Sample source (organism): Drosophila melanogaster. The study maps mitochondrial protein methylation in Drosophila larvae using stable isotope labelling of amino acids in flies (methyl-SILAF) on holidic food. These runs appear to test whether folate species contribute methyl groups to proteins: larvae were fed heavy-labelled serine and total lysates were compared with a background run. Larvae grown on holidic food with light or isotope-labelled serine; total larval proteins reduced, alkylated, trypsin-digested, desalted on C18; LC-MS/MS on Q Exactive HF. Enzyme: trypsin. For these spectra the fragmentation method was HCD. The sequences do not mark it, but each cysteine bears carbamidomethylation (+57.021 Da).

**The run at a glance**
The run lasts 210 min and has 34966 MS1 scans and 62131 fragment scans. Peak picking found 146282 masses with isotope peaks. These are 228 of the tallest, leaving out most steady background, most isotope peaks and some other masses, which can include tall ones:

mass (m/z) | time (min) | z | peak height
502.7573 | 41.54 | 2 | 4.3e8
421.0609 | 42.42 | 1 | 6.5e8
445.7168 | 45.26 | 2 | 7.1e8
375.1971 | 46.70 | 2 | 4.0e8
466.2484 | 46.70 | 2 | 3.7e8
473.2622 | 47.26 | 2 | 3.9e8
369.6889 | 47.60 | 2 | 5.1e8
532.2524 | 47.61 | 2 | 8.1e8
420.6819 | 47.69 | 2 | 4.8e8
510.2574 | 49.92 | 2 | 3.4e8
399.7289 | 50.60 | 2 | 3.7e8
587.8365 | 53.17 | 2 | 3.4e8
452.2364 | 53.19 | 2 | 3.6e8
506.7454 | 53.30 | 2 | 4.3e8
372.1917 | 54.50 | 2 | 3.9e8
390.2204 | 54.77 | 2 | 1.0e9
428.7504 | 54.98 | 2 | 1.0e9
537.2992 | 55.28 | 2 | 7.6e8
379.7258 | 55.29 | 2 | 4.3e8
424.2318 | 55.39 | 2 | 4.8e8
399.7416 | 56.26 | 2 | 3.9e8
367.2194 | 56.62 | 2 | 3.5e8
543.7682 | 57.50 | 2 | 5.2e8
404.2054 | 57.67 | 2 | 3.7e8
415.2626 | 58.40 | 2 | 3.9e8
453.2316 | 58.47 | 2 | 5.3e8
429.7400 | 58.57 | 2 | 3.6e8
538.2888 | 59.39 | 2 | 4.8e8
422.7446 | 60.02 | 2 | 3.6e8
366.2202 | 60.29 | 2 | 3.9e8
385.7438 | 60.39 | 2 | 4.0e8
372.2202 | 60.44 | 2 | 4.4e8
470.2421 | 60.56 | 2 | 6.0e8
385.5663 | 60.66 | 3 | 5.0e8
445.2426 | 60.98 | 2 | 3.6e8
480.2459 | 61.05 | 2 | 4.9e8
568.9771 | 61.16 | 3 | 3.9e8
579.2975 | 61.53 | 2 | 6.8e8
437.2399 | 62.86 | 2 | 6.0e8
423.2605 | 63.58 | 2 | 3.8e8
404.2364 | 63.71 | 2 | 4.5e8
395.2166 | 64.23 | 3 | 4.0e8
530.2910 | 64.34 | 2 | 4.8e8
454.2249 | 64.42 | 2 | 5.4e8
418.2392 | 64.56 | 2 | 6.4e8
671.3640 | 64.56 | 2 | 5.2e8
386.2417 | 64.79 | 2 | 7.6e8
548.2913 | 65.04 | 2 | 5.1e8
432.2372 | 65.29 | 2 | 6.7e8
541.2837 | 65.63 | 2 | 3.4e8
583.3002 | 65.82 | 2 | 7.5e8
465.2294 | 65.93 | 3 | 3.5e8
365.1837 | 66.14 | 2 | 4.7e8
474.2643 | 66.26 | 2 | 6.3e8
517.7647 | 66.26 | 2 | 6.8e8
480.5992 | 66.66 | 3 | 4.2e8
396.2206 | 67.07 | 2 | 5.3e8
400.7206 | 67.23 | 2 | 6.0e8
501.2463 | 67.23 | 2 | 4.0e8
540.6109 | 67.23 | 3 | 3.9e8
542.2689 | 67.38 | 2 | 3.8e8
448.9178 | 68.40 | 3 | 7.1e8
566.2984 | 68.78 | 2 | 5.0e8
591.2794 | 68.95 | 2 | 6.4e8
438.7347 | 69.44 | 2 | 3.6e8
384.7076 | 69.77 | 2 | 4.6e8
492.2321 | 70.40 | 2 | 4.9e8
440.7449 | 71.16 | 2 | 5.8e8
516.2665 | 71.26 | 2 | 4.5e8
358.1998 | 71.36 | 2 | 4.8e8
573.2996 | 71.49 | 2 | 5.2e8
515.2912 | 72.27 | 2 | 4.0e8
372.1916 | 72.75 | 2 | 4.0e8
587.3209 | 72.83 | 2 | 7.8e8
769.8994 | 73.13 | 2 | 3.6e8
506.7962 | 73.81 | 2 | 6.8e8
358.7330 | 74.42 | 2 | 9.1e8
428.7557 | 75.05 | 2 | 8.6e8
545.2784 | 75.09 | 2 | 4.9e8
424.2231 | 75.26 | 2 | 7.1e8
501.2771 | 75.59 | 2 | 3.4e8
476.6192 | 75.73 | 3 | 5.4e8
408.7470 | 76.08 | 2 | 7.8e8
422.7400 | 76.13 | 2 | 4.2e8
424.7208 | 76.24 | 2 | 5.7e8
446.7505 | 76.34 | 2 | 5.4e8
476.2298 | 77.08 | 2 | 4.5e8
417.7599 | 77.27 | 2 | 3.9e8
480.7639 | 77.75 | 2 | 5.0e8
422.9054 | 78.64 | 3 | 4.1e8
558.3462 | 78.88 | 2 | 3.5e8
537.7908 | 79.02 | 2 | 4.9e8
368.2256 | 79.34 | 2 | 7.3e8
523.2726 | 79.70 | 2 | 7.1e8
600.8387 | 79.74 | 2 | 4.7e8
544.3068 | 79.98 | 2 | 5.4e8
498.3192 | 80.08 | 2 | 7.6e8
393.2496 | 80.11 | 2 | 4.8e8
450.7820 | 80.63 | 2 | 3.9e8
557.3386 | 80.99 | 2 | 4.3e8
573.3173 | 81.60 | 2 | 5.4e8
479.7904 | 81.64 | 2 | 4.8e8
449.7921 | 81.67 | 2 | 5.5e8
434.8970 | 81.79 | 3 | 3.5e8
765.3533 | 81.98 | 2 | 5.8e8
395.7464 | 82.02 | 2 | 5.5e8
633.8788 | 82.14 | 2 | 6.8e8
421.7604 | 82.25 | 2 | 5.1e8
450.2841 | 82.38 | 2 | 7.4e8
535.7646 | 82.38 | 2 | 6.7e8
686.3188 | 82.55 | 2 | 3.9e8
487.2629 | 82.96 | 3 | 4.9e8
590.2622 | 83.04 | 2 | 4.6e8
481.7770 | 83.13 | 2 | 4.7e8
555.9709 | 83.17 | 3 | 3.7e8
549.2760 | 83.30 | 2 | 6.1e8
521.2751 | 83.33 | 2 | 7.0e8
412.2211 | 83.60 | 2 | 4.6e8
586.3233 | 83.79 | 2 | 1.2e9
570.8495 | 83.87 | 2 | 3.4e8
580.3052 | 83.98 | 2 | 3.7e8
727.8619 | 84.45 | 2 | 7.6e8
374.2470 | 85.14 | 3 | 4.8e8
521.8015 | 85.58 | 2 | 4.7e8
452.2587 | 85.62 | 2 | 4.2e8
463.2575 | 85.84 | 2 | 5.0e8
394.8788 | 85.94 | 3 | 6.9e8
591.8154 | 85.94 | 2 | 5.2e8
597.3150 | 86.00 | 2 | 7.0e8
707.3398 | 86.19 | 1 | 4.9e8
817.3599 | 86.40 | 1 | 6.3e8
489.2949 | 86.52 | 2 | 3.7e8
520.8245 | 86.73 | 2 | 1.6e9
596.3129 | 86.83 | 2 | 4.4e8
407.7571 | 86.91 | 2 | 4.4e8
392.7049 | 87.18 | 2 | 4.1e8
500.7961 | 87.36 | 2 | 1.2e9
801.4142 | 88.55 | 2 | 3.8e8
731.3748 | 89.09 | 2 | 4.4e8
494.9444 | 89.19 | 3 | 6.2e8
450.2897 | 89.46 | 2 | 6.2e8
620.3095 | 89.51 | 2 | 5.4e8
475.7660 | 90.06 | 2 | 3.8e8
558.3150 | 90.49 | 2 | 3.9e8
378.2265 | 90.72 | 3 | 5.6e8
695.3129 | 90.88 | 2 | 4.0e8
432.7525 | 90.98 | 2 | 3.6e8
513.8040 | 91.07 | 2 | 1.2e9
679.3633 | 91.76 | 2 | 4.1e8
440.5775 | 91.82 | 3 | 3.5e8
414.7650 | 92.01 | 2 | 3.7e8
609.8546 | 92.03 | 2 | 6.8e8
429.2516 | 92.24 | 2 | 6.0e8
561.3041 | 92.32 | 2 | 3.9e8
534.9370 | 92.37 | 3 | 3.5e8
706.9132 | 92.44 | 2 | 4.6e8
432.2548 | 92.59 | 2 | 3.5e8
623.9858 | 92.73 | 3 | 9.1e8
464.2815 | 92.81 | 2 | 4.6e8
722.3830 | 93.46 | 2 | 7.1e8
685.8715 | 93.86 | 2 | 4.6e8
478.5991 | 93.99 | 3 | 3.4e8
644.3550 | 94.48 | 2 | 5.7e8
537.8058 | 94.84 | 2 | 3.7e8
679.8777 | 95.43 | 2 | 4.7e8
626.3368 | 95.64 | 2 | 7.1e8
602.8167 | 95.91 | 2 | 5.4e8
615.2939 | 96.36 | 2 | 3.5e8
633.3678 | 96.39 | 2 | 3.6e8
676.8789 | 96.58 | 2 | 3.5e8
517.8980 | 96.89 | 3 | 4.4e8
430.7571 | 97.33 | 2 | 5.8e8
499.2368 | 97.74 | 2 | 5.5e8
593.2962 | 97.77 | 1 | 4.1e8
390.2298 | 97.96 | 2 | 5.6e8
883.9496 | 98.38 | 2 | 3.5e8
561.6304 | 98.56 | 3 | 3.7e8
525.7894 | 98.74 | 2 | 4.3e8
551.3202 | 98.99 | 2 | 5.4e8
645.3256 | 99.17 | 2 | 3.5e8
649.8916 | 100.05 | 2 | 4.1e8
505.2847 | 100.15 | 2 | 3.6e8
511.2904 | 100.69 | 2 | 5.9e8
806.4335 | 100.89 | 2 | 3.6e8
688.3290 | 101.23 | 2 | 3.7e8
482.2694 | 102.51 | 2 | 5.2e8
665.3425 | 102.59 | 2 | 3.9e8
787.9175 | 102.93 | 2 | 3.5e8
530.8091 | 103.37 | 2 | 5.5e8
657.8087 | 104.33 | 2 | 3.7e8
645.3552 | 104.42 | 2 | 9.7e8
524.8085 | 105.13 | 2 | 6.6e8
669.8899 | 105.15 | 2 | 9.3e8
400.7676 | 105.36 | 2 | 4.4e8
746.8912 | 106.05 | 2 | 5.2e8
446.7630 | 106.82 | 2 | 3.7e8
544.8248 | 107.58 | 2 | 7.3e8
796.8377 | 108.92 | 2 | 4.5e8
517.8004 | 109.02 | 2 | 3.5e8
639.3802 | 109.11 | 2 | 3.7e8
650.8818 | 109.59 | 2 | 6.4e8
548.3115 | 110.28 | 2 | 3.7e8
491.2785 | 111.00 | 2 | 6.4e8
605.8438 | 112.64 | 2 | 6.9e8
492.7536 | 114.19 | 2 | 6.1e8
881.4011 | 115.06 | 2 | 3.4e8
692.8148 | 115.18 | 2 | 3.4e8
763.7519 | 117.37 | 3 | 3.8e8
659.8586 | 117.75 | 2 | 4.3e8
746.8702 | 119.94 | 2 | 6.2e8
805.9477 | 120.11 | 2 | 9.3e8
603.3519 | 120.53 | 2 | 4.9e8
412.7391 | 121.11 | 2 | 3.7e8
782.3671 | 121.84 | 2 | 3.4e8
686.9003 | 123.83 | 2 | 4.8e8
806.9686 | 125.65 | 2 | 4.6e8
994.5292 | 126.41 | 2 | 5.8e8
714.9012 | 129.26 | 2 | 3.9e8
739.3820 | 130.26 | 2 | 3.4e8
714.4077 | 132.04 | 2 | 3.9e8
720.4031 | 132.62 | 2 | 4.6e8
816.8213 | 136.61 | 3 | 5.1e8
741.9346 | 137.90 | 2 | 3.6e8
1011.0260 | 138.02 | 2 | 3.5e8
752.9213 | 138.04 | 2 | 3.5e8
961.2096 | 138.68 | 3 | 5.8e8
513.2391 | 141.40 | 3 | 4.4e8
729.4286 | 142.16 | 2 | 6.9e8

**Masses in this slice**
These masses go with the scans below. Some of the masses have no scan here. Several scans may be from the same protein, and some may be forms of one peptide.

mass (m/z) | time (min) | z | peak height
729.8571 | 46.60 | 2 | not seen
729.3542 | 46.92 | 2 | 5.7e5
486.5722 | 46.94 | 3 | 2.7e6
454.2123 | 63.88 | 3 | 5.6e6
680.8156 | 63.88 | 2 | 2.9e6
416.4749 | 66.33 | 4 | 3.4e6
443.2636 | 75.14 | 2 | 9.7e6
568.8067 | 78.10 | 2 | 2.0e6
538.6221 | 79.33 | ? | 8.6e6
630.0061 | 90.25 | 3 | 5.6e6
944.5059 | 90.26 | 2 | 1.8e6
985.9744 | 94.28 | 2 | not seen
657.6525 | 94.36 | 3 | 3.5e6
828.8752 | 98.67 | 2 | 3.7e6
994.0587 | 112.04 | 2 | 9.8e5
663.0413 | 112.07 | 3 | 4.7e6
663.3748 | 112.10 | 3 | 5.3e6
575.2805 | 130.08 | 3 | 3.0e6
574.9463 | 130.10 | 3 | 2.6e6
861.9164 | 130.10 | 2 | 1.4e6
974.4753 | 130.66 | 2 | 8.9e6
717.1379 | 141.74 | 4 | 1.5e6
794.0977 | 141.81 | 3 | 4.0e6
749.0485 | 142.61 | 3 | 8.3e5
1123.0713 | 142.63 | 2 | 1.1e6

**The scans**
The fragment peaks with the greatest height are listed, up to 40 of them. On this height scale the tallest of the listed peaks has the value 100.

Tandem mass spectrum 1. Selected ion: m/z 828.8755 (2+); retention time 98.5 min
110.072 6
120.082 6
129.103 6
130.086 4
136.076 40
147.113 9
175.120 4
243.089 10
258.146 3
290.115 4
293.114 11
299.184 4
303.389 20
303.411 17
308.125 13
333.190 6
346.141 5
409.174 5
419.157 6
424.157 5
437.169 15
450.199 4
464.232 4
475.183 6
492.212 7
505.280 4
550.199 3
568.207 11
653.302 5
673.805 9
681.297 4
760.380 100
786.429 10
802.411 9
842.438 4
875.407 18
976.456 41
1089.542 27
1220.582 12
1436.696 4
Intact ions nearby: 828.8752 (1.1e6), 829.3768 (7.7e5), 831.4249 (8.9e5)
Fragment matches:
175.12	y1+
333.19	y3+
464.23	y4+
760.38	y7+
875.41	y8+
976.46	y9+
1089.54	y10+
1220.58	y11+
308.13	b3+
437.17	b4+
568.21	b5+
681.30	b6+
290.12	b3-H2O+
419.16	b4-H2O+
550.20	b5-H2O+
409.17	a4+
653.30	a6+
293.11	int(YE)
424.16	int(YEM)
136.08	imm. Y
First choice: SGYEMLTDPAQMGTR [confident, 99%]

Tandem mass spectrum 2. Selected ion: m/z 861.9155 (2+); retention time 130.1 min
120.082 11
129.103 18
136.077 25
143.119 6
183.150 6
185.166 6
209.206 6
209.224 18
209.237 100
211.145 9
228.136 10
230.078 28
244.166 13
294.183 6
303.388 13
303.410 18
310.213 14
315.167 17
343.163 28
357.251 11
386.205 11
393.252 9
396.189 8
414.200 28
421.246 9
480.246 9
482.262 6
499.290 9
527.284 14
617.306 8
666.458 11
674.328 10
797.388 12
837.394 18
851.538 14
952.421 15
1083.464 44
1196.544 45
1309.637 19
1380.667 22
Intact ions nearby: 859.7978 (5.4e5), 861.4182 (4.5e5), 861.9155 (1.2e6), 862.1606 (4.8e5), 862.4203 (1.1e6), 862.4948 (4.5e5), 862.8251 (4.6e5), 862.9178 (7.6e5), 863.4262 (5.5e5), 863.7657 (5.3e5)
Fragment matches:
480.25	y4+
617.31	y5+
674.33	y6+
837.39	y7+
952.42	y8+
1083.46	y9+
1196.54	y10+
1309.64	y11+
1380.67	y12+
230.08	b3+
343.16	b4+
414.20	b5+
527.28	b6+
129.10	y1-H2O+
315.17	y3-H2O+
396.19	b5-H2O+
386.21	a5+
499.29	a6+
228.14	int(GGI)
120.08	imm. F
136.08	imm. Y
First choice: DGGIALIMDYGHFGEK [confident, 99%]

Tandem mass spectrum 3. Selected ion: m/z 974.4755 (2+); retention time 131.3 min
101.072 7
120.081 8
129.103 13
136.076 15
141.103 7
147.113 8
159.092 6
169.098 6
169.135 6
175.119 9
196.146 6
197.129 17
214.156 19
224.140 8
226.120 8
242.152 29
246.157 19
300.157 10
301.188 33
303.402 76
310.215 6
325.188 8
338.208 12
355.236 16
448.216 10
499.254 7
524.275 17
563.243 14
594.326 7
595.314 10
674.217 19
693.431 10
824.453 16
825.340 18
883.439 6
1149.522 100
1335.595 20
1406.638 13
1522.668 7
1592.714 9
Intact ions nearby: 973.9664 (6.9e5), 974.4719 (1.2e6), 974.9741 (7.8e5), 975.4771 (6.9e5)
Fragment matches:
175.12	y1+
246.16	y2+
448.22	y4+
563.24	y5+
825.34	y7+
1149.52	y10+
1335.60	y11+
1406.64	y12+
1592.71	y14+
242.15	b2+
355.24	b3+
224.14	b2-H2O+
338.21	b3-NH3+
524.28	b5-NH3+
594.33	b6-H2O+
595.31	b6-NH3+
101.07	a1+
214.16	a2+
226.12	int(PQ)
300.16	int(IAD)
325.19	int(PQV)
120.08	imm. F
159.09	imm. W
First choice: QLIADAWPQVFDDSDAR selected as M+1 [confident, 99%]

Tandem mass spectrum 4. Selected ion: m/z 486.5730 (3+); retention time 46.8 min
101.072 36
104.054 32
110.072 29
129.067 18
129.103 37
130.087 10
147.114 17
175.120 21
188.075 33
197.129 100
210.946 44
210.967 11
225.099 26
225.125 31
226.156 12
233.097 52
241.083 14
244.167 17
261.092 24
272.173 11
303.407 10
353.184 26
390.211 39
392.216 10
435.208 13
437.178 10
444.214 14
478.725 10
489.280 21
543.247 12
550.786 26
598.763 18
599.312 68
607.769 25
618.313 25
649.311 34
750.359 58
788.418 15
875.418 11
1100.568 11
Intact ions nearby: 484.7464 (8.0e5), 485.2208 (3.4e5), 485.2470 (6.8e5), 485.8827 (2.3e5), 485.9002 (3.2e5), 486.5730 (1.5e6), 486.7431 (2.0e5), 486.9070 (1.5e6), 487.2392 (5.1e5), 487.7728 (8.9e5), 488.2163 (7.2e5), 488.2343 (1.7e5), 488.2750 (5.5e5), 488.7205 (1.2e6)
Fragment matches:
147.11	y1+
392.22	y4+
618.31	y6+
875.42	y8+
1100.57	y10+
550.79	y10++
599.31	y11++
261.09	b2+
129.10	y1-H2O+
130.09	y1-NH3+
233.10	a2+
101.07	imm. Q
104.05	imm. M
First choice: MEPPKEQPEASSK [confident, 99%]

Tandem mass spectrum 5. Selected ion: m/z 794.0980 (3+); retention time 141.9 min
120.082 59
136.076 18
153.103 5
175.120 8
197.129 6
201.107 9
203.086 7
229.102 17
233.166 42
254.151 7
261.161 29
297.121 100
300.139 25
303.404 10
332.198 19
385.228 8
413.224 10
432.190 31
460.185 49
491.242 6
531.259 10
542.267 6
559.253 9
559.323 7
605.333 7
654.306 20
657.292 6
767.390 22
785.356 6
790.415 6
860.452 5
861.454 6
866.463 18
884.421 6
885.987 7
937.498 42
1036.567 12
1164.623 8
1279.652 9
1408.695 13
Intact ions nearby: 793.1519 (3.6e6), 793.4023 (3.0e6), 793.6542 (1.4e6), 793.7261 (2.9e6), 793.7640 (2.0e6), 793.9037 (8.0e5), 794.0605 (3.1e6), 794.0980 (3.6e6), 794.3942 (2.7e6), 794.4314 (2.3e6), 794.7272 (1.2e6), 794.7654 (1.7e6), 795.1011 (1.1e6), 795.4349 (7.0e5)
Fragment matches:
605.33	y6+
261.16	b2+
332.20	b3+
233.17	a2+
254.15	int(PGV)
120.08	imm. F
136.08	imm. Y
First choice: FLAMFPGVLAAHLDKYPVVGFS selected as M+1 [possible, 55%]

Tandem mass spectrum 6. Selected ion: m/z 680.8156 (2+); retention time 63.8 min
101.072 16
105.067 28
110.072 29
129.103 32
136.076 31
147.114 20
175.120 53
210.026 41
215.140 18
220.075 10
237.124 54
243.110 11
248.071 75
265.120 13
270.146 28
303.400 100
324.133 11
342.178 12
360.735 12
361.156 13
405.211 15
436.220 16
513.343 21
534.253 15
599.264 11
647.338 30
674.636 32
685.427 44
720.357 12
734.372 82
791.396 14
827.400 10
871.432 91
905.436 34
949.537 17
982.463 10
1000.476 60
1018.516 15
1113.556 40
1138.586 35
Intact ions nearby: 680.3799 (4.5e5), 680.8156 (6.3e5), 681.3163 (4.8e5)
Fragment matches:
175.12	y1+
405.21	y3+
534.25	y4+
647.34	y5+
734.37	y6+
871.43	y7+
436.22	y7++
1000.48	y8+
1113.56	y9+
248.07	b2+
361.16	b3+
982.46	y8-H2O+
220.08	a2+
110.07	imm. H
First choice: SCLEHSLETER [confident, 99%]

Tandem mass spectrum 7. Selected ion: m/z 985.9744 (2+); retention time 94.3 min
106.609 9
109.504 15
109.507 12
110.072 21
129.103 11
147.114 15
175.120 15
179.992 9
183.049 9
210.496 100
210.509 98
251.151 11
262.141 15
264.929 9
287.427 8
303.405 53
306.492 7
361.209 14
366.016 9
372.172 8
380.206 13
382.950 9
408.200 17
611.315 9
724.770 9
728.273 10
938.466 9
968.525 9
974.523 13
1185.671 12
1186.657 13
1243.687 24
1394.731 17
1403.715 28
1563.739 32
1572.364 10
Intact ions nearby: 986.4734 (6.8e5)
Fragment matches:
175.12	y1+
1186.66	y10+
1243.69	y11+
1403.72	y12+
1563.74	y13+
408.20	b4+
728.27	b6+
380.21	a4+
110.07	imm. H
First choice: GNVHCCGPVEQGLFLQR [probable, 90%]

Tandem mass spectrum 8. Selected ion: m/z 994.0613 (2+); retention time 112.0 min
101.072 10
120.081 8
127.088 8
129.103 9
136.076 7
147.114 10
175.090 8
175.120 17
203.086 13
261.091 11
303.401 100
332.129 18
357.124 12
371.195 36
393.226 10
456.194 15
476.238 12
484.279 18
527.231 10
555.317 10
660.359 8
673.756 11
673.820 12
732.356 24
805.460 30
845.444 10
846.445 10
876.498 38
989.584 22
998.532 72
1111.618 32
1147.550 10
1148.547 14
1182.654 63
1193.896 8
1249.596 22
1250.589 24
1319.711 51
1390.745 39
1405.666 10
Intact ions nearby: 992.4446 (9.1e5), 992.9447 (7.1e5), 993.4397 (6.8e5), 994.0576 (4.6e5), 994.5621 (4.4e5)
Fragment matches:
175.12	y1+
998.53	y8+
1111.62	y9+
1182.65	y10+
1319.71	y11+
660.36	y11++
1390.75	y12+
371.20	b3+
484.28	b4+
805.46	b7+
876.50	b8+
989.58	b9+
393.23	int(LAHA)
101.07	imm. Q
First choice: LEQLLAHALPENQEIIR [confident, 99%]

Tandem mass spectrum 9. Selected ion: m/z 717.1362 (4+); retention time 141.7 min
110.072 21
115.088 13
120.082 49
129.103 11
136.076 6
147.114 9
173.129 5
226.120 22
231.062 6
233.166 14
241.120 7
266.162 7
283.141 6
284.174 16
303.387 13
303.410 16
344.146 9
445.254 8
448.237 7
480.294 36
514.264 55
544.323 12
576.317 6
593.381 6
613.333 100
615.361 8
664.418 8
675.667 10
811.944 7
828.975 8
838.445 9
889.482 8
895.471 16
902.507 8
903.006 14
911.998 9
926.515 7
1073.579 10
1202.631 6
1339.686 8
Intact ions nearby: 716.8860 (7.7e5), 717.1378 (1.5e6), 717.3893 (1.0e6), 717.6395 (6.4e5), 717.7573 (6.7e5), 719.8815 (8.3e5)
Fragment matches:
147.11	y1+
284.17	y2+
480.29	y4+
593.38	y5+
664.42	y6+
926.52	y8+
1073.58	y9+
1202.63	y10+
1339.69	y11+
811.94	y14++
912.00	y16++
514.26	b4+
613.33	b5+
838.45	b7+
895.47	b8+
448.24	b8++
129.10	y1-H2O+
266.16	y2-H2O+
903.01	y16-H2O++
226.12	int(PQ)
283.14	int(PQG)
344.15	int(EDV)
110.07	imm. H
120.08	imm. F
First choice: RLEDVPQGFSLVLAHEFFDALPVHK selected as M+1 [confident, 99%]

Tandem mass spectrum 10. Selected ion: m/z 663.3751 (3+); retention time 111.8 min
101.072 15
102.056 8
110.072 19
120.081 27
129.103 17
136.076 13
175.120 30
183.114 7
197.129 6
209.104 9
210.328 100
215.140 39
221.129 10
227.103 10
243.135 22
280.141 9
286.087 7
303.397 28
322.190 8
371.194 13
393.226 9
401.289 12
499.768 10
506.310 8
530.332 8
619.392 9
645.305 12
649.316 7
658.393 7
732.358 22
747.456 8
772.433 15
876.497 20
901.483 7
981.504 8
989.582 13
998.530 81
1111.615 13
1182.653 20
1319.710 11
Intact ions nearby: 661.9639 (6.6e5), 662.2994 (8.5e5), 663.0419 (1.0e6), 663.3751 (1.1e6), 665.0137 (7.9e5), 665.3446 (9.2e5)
Fragment matches:
175.12	y1+
401.29	y3+
530.33	y4+
658.39	y5+
772.43	y6+
901.48	y7+
998.53	y8+
499.77	y8++
1111.62	y9+
1182.65	y10+
1319.71	y11+
243.14	b2+
371.19	b3+
876.50	b8+
989.58	b9+
981.50	y8-NH3+
215.14	a2+
209.10	int(AH)
227.10	int(PE)
280.14	int(AHA)
322.19	int(LAH)
393.23	int(LAHA)
101.07	imm. Q
102.06	imm. E
110.07	imm. H
First choice: LEQLLAHALPENQEIIR selected as M+1 [confident, 99%]

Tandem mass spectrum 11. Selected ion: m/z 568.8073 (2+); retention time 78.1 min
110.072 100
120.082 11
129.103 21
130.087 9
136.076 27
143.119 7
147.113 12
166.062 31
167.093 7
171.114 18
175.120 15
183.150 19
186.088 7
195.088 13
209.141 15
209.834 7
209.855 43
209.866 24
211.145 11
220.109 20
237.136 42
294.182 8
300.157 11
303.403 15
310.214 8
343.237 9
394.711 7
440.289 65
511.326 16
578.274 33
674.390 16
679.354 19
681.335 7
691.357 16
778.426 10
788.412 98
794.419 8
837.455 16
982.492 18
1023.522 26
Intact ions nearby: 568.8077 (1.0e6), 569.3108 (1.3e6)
Fragment matches:
147.11	y1+
343.24	y3+
440.29	y4+
511.33	y5+
674.39	y6+
837.46	y7+
1023.52	y9+
171.11	b2+
300.16	b3+
129.10	y1-H2O+
130.09	y1-NH3+
143.12	a2+
294.18	int(PPV)
136.08	imm. Y
First choice: IGEYYAPPVK [confident, 99%]

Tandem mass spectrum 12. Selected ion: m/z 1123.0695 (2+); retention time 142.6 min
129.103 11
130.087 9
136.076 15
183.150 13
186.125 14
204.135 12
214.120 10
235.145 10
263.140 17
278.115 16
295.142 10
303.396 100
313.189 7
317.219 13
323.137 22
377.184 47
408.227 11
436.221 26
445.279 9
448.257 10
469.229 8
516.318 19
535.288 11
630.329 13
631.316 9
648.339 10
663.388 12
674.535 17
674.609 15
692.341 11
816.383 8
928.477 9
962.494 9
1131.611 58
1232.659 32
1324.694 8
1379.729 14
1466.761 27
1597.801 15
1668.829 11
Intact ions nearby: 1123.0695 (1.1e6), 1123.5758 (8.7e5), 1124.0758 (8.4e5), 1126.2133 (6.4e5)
Fragment matches:
204.14	y2+
317.22	y3+
445.28	y4+
516.32	y5+
663.39	y6+
1131.61	y10+
1232.66	y11+
1379.73	y12+
1466.76	y13+
1597.80	y14+
1668.83	y15+
263.14	b2+
377.18	b3+
648.34	b6+
129.10	y1-H2O+
130.09	y1-NH3+
186.13	y2-H2O+
630.33	b6-H2O+
631.32	b6-NH3+
235.15	a2+
214.12	int(NV)
278.12	int(YN)
313.19	int(AQL)
469.23	int(PEEL)
136.08	imm. Y
First choice: VYNVTAMSFTPEELFAQLGK [confident, 99%]

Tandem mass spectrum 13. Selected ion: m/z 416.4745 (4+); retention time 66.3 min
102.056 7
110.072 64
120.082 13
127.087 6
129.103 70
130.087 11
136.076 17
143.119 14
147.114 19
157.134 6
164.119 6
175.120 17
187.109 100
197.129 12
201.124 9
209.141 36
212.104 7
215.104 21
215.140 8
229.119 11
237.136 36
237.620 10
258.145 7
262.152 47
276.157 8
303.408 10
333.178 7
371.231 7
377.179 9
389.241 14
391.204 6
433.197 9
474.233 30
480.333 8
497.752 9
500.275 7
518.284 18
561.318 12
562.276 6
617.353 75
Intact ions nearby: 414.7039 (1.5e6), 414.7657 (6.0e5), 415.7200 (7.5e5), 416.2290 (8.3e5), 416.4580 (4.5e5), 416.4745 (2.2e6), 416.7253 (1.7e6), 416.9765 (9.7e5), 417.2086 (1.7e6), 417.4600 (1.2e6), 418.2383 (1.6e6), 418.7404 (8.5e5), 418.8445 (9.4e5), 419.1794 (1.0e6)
Fragment matches:
175.12	y1+
262.15	y2+
377.18	y3+
474.23	y4+
237.62	y4++
333.18	y11++++
237.14	b2+
561.32	b5+
209.14	a2+
110.07	imm. H
136.08	imm. Y
First choice: HVPNLHVTYKPDSR [probable, 90%]

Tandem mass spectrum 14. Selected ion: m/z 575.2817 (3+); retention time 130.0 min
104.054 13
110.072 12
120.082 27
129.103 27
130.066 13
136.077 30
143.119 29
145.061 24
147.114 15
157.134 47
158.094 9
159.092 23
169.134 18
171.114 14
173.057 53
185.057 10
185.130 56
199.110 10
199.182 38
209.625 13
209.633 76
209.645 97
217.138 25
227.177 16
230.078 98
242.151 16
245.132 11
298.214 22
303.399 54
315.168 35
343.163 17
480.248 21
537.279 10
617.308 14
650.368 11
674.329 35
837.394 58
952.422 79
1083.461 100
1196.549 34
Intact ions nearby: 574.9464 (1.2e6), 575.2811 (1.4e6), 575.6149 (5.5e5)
Fragment matches:
147.11	y1+
480.25	y4+
617.31	y5+
674.33	y6+
837.39	y7+
952.42	y8+
1083.46	y9+
1196.55	y10+
173.06	b2+
230.08	b3+
343.16	b4+
129.10	y1-H2O+
315.17	y3-H2O+
145.06	a2+
143.12	int(GI-CO)
157.13	int(IA-CO)
171.11	int(GI)
185.13	int(IA)
199.18	int(LI-CO)
217.14	int(IM-CO)
227.18	int(LI)
242.15	int(GIA)
245.13	int(IM)
298.21	int(IAL)
104.05	imm. M
110.07	imm. H
120.08	imm. F
136.08	imm. Y
First choice: DGGIALIMDYGHFGEK selected as M+1 [confident, 99%]

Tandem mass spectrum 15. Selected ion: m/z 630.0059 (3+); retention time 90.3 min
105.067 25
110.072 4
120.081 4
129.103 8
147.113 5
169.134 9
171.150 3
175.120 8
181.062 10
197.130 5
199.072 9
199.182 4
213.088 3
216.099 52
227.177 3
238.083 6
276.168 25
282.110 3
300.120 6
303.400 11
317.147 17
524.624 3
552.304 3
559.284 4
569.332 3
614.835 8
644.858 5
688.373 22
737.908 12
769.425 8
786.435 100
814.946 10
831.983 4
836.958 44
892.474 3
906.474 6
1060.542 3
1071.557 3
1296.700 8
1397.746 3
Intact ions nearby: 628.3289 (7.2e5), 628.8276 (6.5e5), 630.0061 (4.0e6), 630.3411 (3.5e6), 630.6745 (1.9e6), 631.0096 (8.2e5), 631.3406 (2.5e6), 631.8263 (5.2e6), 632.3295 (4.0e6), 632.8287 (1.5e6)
Fragment matches:
175.12	y1+
276.17	y2+
559.28	y5+
769.43	y7+
644.86	y11++
688.37	y12++
737.91	y13++
786.44	y14++
524.62	y14+++
836.96	y15++
216.10	b2+
317.15	b3+
1071.56	y9-NH3+
892.47	y16-NH3++
199.07	b2-NH3+
300.12	b3-NH3+
169.13	int(PV-CO)
197.13	int(PV)
First choice: SQTPVSSLYRPLPGETR [confident, 99%]

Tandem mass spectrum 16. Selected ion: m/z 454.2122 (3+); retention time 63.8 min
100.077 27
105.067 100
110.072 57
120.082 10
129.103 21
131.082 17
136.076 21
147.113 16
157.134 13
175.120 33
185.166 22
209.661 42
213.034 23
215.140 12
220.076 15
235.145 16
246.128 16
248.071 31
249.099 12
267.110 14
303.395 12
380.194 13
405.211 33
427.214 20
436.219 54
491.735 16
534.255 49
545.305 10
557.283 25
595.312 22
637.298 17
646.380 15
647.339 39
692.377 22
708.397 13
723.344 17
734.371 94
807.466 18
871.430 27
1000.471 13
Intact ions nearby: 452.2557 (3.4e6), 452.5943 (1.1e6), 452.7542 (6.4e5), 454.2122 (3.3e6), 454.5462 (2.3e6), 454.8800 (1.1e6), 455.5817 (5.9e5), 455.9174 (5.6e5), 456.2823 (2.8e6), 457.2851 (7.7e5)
The same neutral mass as scan 6, in a different charge state and at about the same time. The peaks in common include that scan's y1+, y3+, y4+, y5+, y6+, y7+, y7++ and y8+.
Fragment matches:
175.12	y1+
405.21	y3+
534.26	y4+
647.34	y5+
734.37	y6+
871.43	y7+
436.22	y7++
1000.47	y8+
557.28	y9++
637.30	y10++
248.07	b2+
427.21	y7-H2O++
491.74	y8-H2O++
220.08	a2+
249.10	int(EH-H2O)
267.11	int(EH)
380.19	int(LEH)
110.07	imm. H
First choice: SCLEHSLETER [confident, 99%]

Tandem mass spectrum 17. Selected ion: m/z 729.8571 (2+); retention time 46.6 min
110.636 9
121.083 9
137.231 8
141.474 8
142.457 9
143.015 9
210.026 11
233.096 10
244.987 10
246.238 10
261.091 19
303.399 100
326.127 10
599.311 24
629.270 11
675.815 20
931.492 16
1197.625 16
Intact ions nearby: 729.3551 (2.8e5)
Fragment matches:
1197.63	y11+
599.31	y11++
261.09	b2+
233.10	a2+
First choice: MEPPKEQPEASSK selected as M+1 [possible, 55%]

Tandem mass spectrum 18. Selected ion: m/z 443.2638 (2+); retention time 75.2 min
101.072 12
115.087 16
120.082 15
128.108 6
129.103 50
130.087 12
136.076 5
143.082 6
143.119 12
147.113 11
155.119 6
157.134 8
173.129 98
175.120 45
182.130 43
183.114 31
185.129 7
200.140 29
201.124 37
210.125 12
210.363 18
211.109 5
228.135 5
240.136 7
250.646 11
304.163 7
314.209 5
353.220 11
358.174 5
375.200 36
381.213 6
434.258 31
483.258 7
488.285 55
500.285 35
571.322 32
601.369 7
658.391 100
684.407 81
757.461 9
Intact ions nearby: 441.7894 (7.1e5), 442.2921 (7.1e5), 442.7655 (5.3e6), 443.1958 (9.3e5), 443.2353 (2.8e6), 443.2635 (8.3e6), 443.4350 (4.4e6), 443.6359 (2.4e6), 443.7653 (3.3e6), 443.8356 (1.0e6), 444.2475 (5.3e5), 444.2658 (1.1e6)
Fragment matches:
175.12	y1+
304.16	y2+
375.20	y3+
488.29	y4+
601.37	y5+
658.39	y6+
757.46	y7+
228.14	b2+
358.17	y3-NH3+
210.13	b2-H2O+
211.11	b2-NH3+
381.21	b4-NH3+
101.07	a1+
200.14	a2+
434.26	precursor-H2O++
First choice: QVGLLAER [confident, 99%]

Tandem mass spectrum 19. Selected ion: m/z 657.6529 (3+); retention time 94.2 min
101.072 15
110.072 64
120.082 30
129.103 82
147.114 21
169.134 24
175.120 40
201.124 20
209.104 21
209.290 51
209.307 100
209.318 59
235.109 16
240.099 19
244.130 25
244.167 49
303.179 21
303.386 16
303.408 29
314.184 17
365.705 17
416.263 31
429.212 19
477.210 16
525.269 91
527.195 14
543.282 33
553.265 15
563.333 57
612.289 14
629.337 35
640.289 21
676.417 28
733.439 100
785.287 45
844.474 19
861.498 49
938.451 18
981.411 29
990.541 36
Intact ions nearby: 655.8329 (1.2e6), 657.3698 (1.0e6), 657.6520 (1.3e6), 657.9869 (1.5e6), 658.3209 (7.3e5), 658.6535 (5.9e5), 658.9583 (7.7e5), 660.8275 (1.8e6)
Fragment matches:
175.12	y1+
303.18	y2+
416.26	y3+
563.33	y4+
676.42	y5+
733.44	y6+
861.50	y7+
990.54	y8+
785.29	b7+
981.41	b9+
844.47	y7-NH3+
101.07	imm. Q
110.07	imm. H
120.08	imm. F
First choice: GNVHCCGPVEQGLFLQR [confident, 99%]

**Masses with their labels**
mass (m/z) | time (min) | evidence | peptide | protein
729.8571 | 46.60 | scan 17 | MEPPKEQPEASSK selected as M+1 (uncertain) | CG17726, if the peptide is right
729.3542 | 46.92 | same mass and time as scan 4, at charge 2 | MEPPKEQPEASSK | CG17726
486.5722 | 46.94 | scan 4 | MEPPKEQPEASSK | CG17726
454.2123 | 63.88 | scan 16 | SCLEHSLETER | CG17726
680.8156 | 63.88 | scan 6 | SCLEHSLETER | CG17726
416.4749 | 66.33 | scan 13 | HVPNLHVTYKPDSR | Tdh
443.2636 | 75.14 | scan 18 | QVGLLAER | CG17726
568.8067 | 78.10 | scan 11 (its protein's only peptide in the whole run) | IGEYYAPPVK | nrv3 (rests on one peptide)
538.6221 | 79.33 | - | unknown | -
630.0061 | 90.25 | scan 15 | SQTPVSSLYRPLPGETR | CG17726
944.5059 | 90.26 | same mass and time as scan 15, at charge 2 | SQTPVSSLYRPLPGETR | CG17726
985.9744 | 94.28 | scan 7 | GNVHCCGPVEQGLFLQR | CG17726
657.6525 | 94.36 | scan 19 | GNVHCCGPVEQGLFLQR | CG17726
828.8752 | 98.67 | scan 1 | SGYEMLTDPAQMGTR | CG17726
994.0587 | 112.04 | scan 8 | LEQLLAHALPENQEIIR | CG17726
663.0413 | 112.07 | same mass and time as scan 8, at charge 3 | LEQLLAHALPENQEIIR | CG17726
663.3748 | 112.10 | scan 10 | LEQLLAHALPENQEIIR selected as M+1 | CG17726
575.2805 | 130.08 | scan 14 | DGGIALIMDYGHFGEK selected as M+1 | CG17726
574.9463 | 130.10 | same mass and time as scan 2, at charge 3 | DGGIALIMDYGHFGEK | CG17726
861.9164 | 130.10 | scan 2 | DGGIALIMDYGHFGEK | CG17726
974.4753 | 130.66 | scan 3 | QLIADAWPQVFDDSDAR selected as M+1 | Tdh
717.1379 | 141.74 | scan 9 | RLEDVPQGFSLVLAHEFFDALPVHK selected as M+1 | CG17726
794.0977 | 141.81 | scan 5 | FLAMFPGVLAAHLDKYPVVGFS selected as M+1 (uncertain) | CG17726, if the peptide is right
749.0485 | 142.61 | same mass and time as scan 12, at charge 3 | VYNVTAMSFTPEELFAQLGK | Tdh
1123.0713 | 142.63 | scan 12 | VYNVTAMSFTPEELFAQLGK | Tdh

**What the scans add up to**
- Scans 1, 2, 4, 6, 7, 8, 9, 10, 14, 15, 16, 18 and 19: 9 peptides of Protein arginine methyltransferase NDUFAF7 homolog, mitochondrial (CG17726, Q9VGR2). These scans cover residues 32-44, 207-231, 264-299, 303-318, 359-375 and 382-413 of its 437 residues. Scans 5 and 17 may belong here too.
- Scans 3, 12 and 13: 3 peptides of L-threonine 3-dehydrogenase, mitochondrial (Tdh, Q9VPE8). These scans cover residues 279-329 of its 367 residues.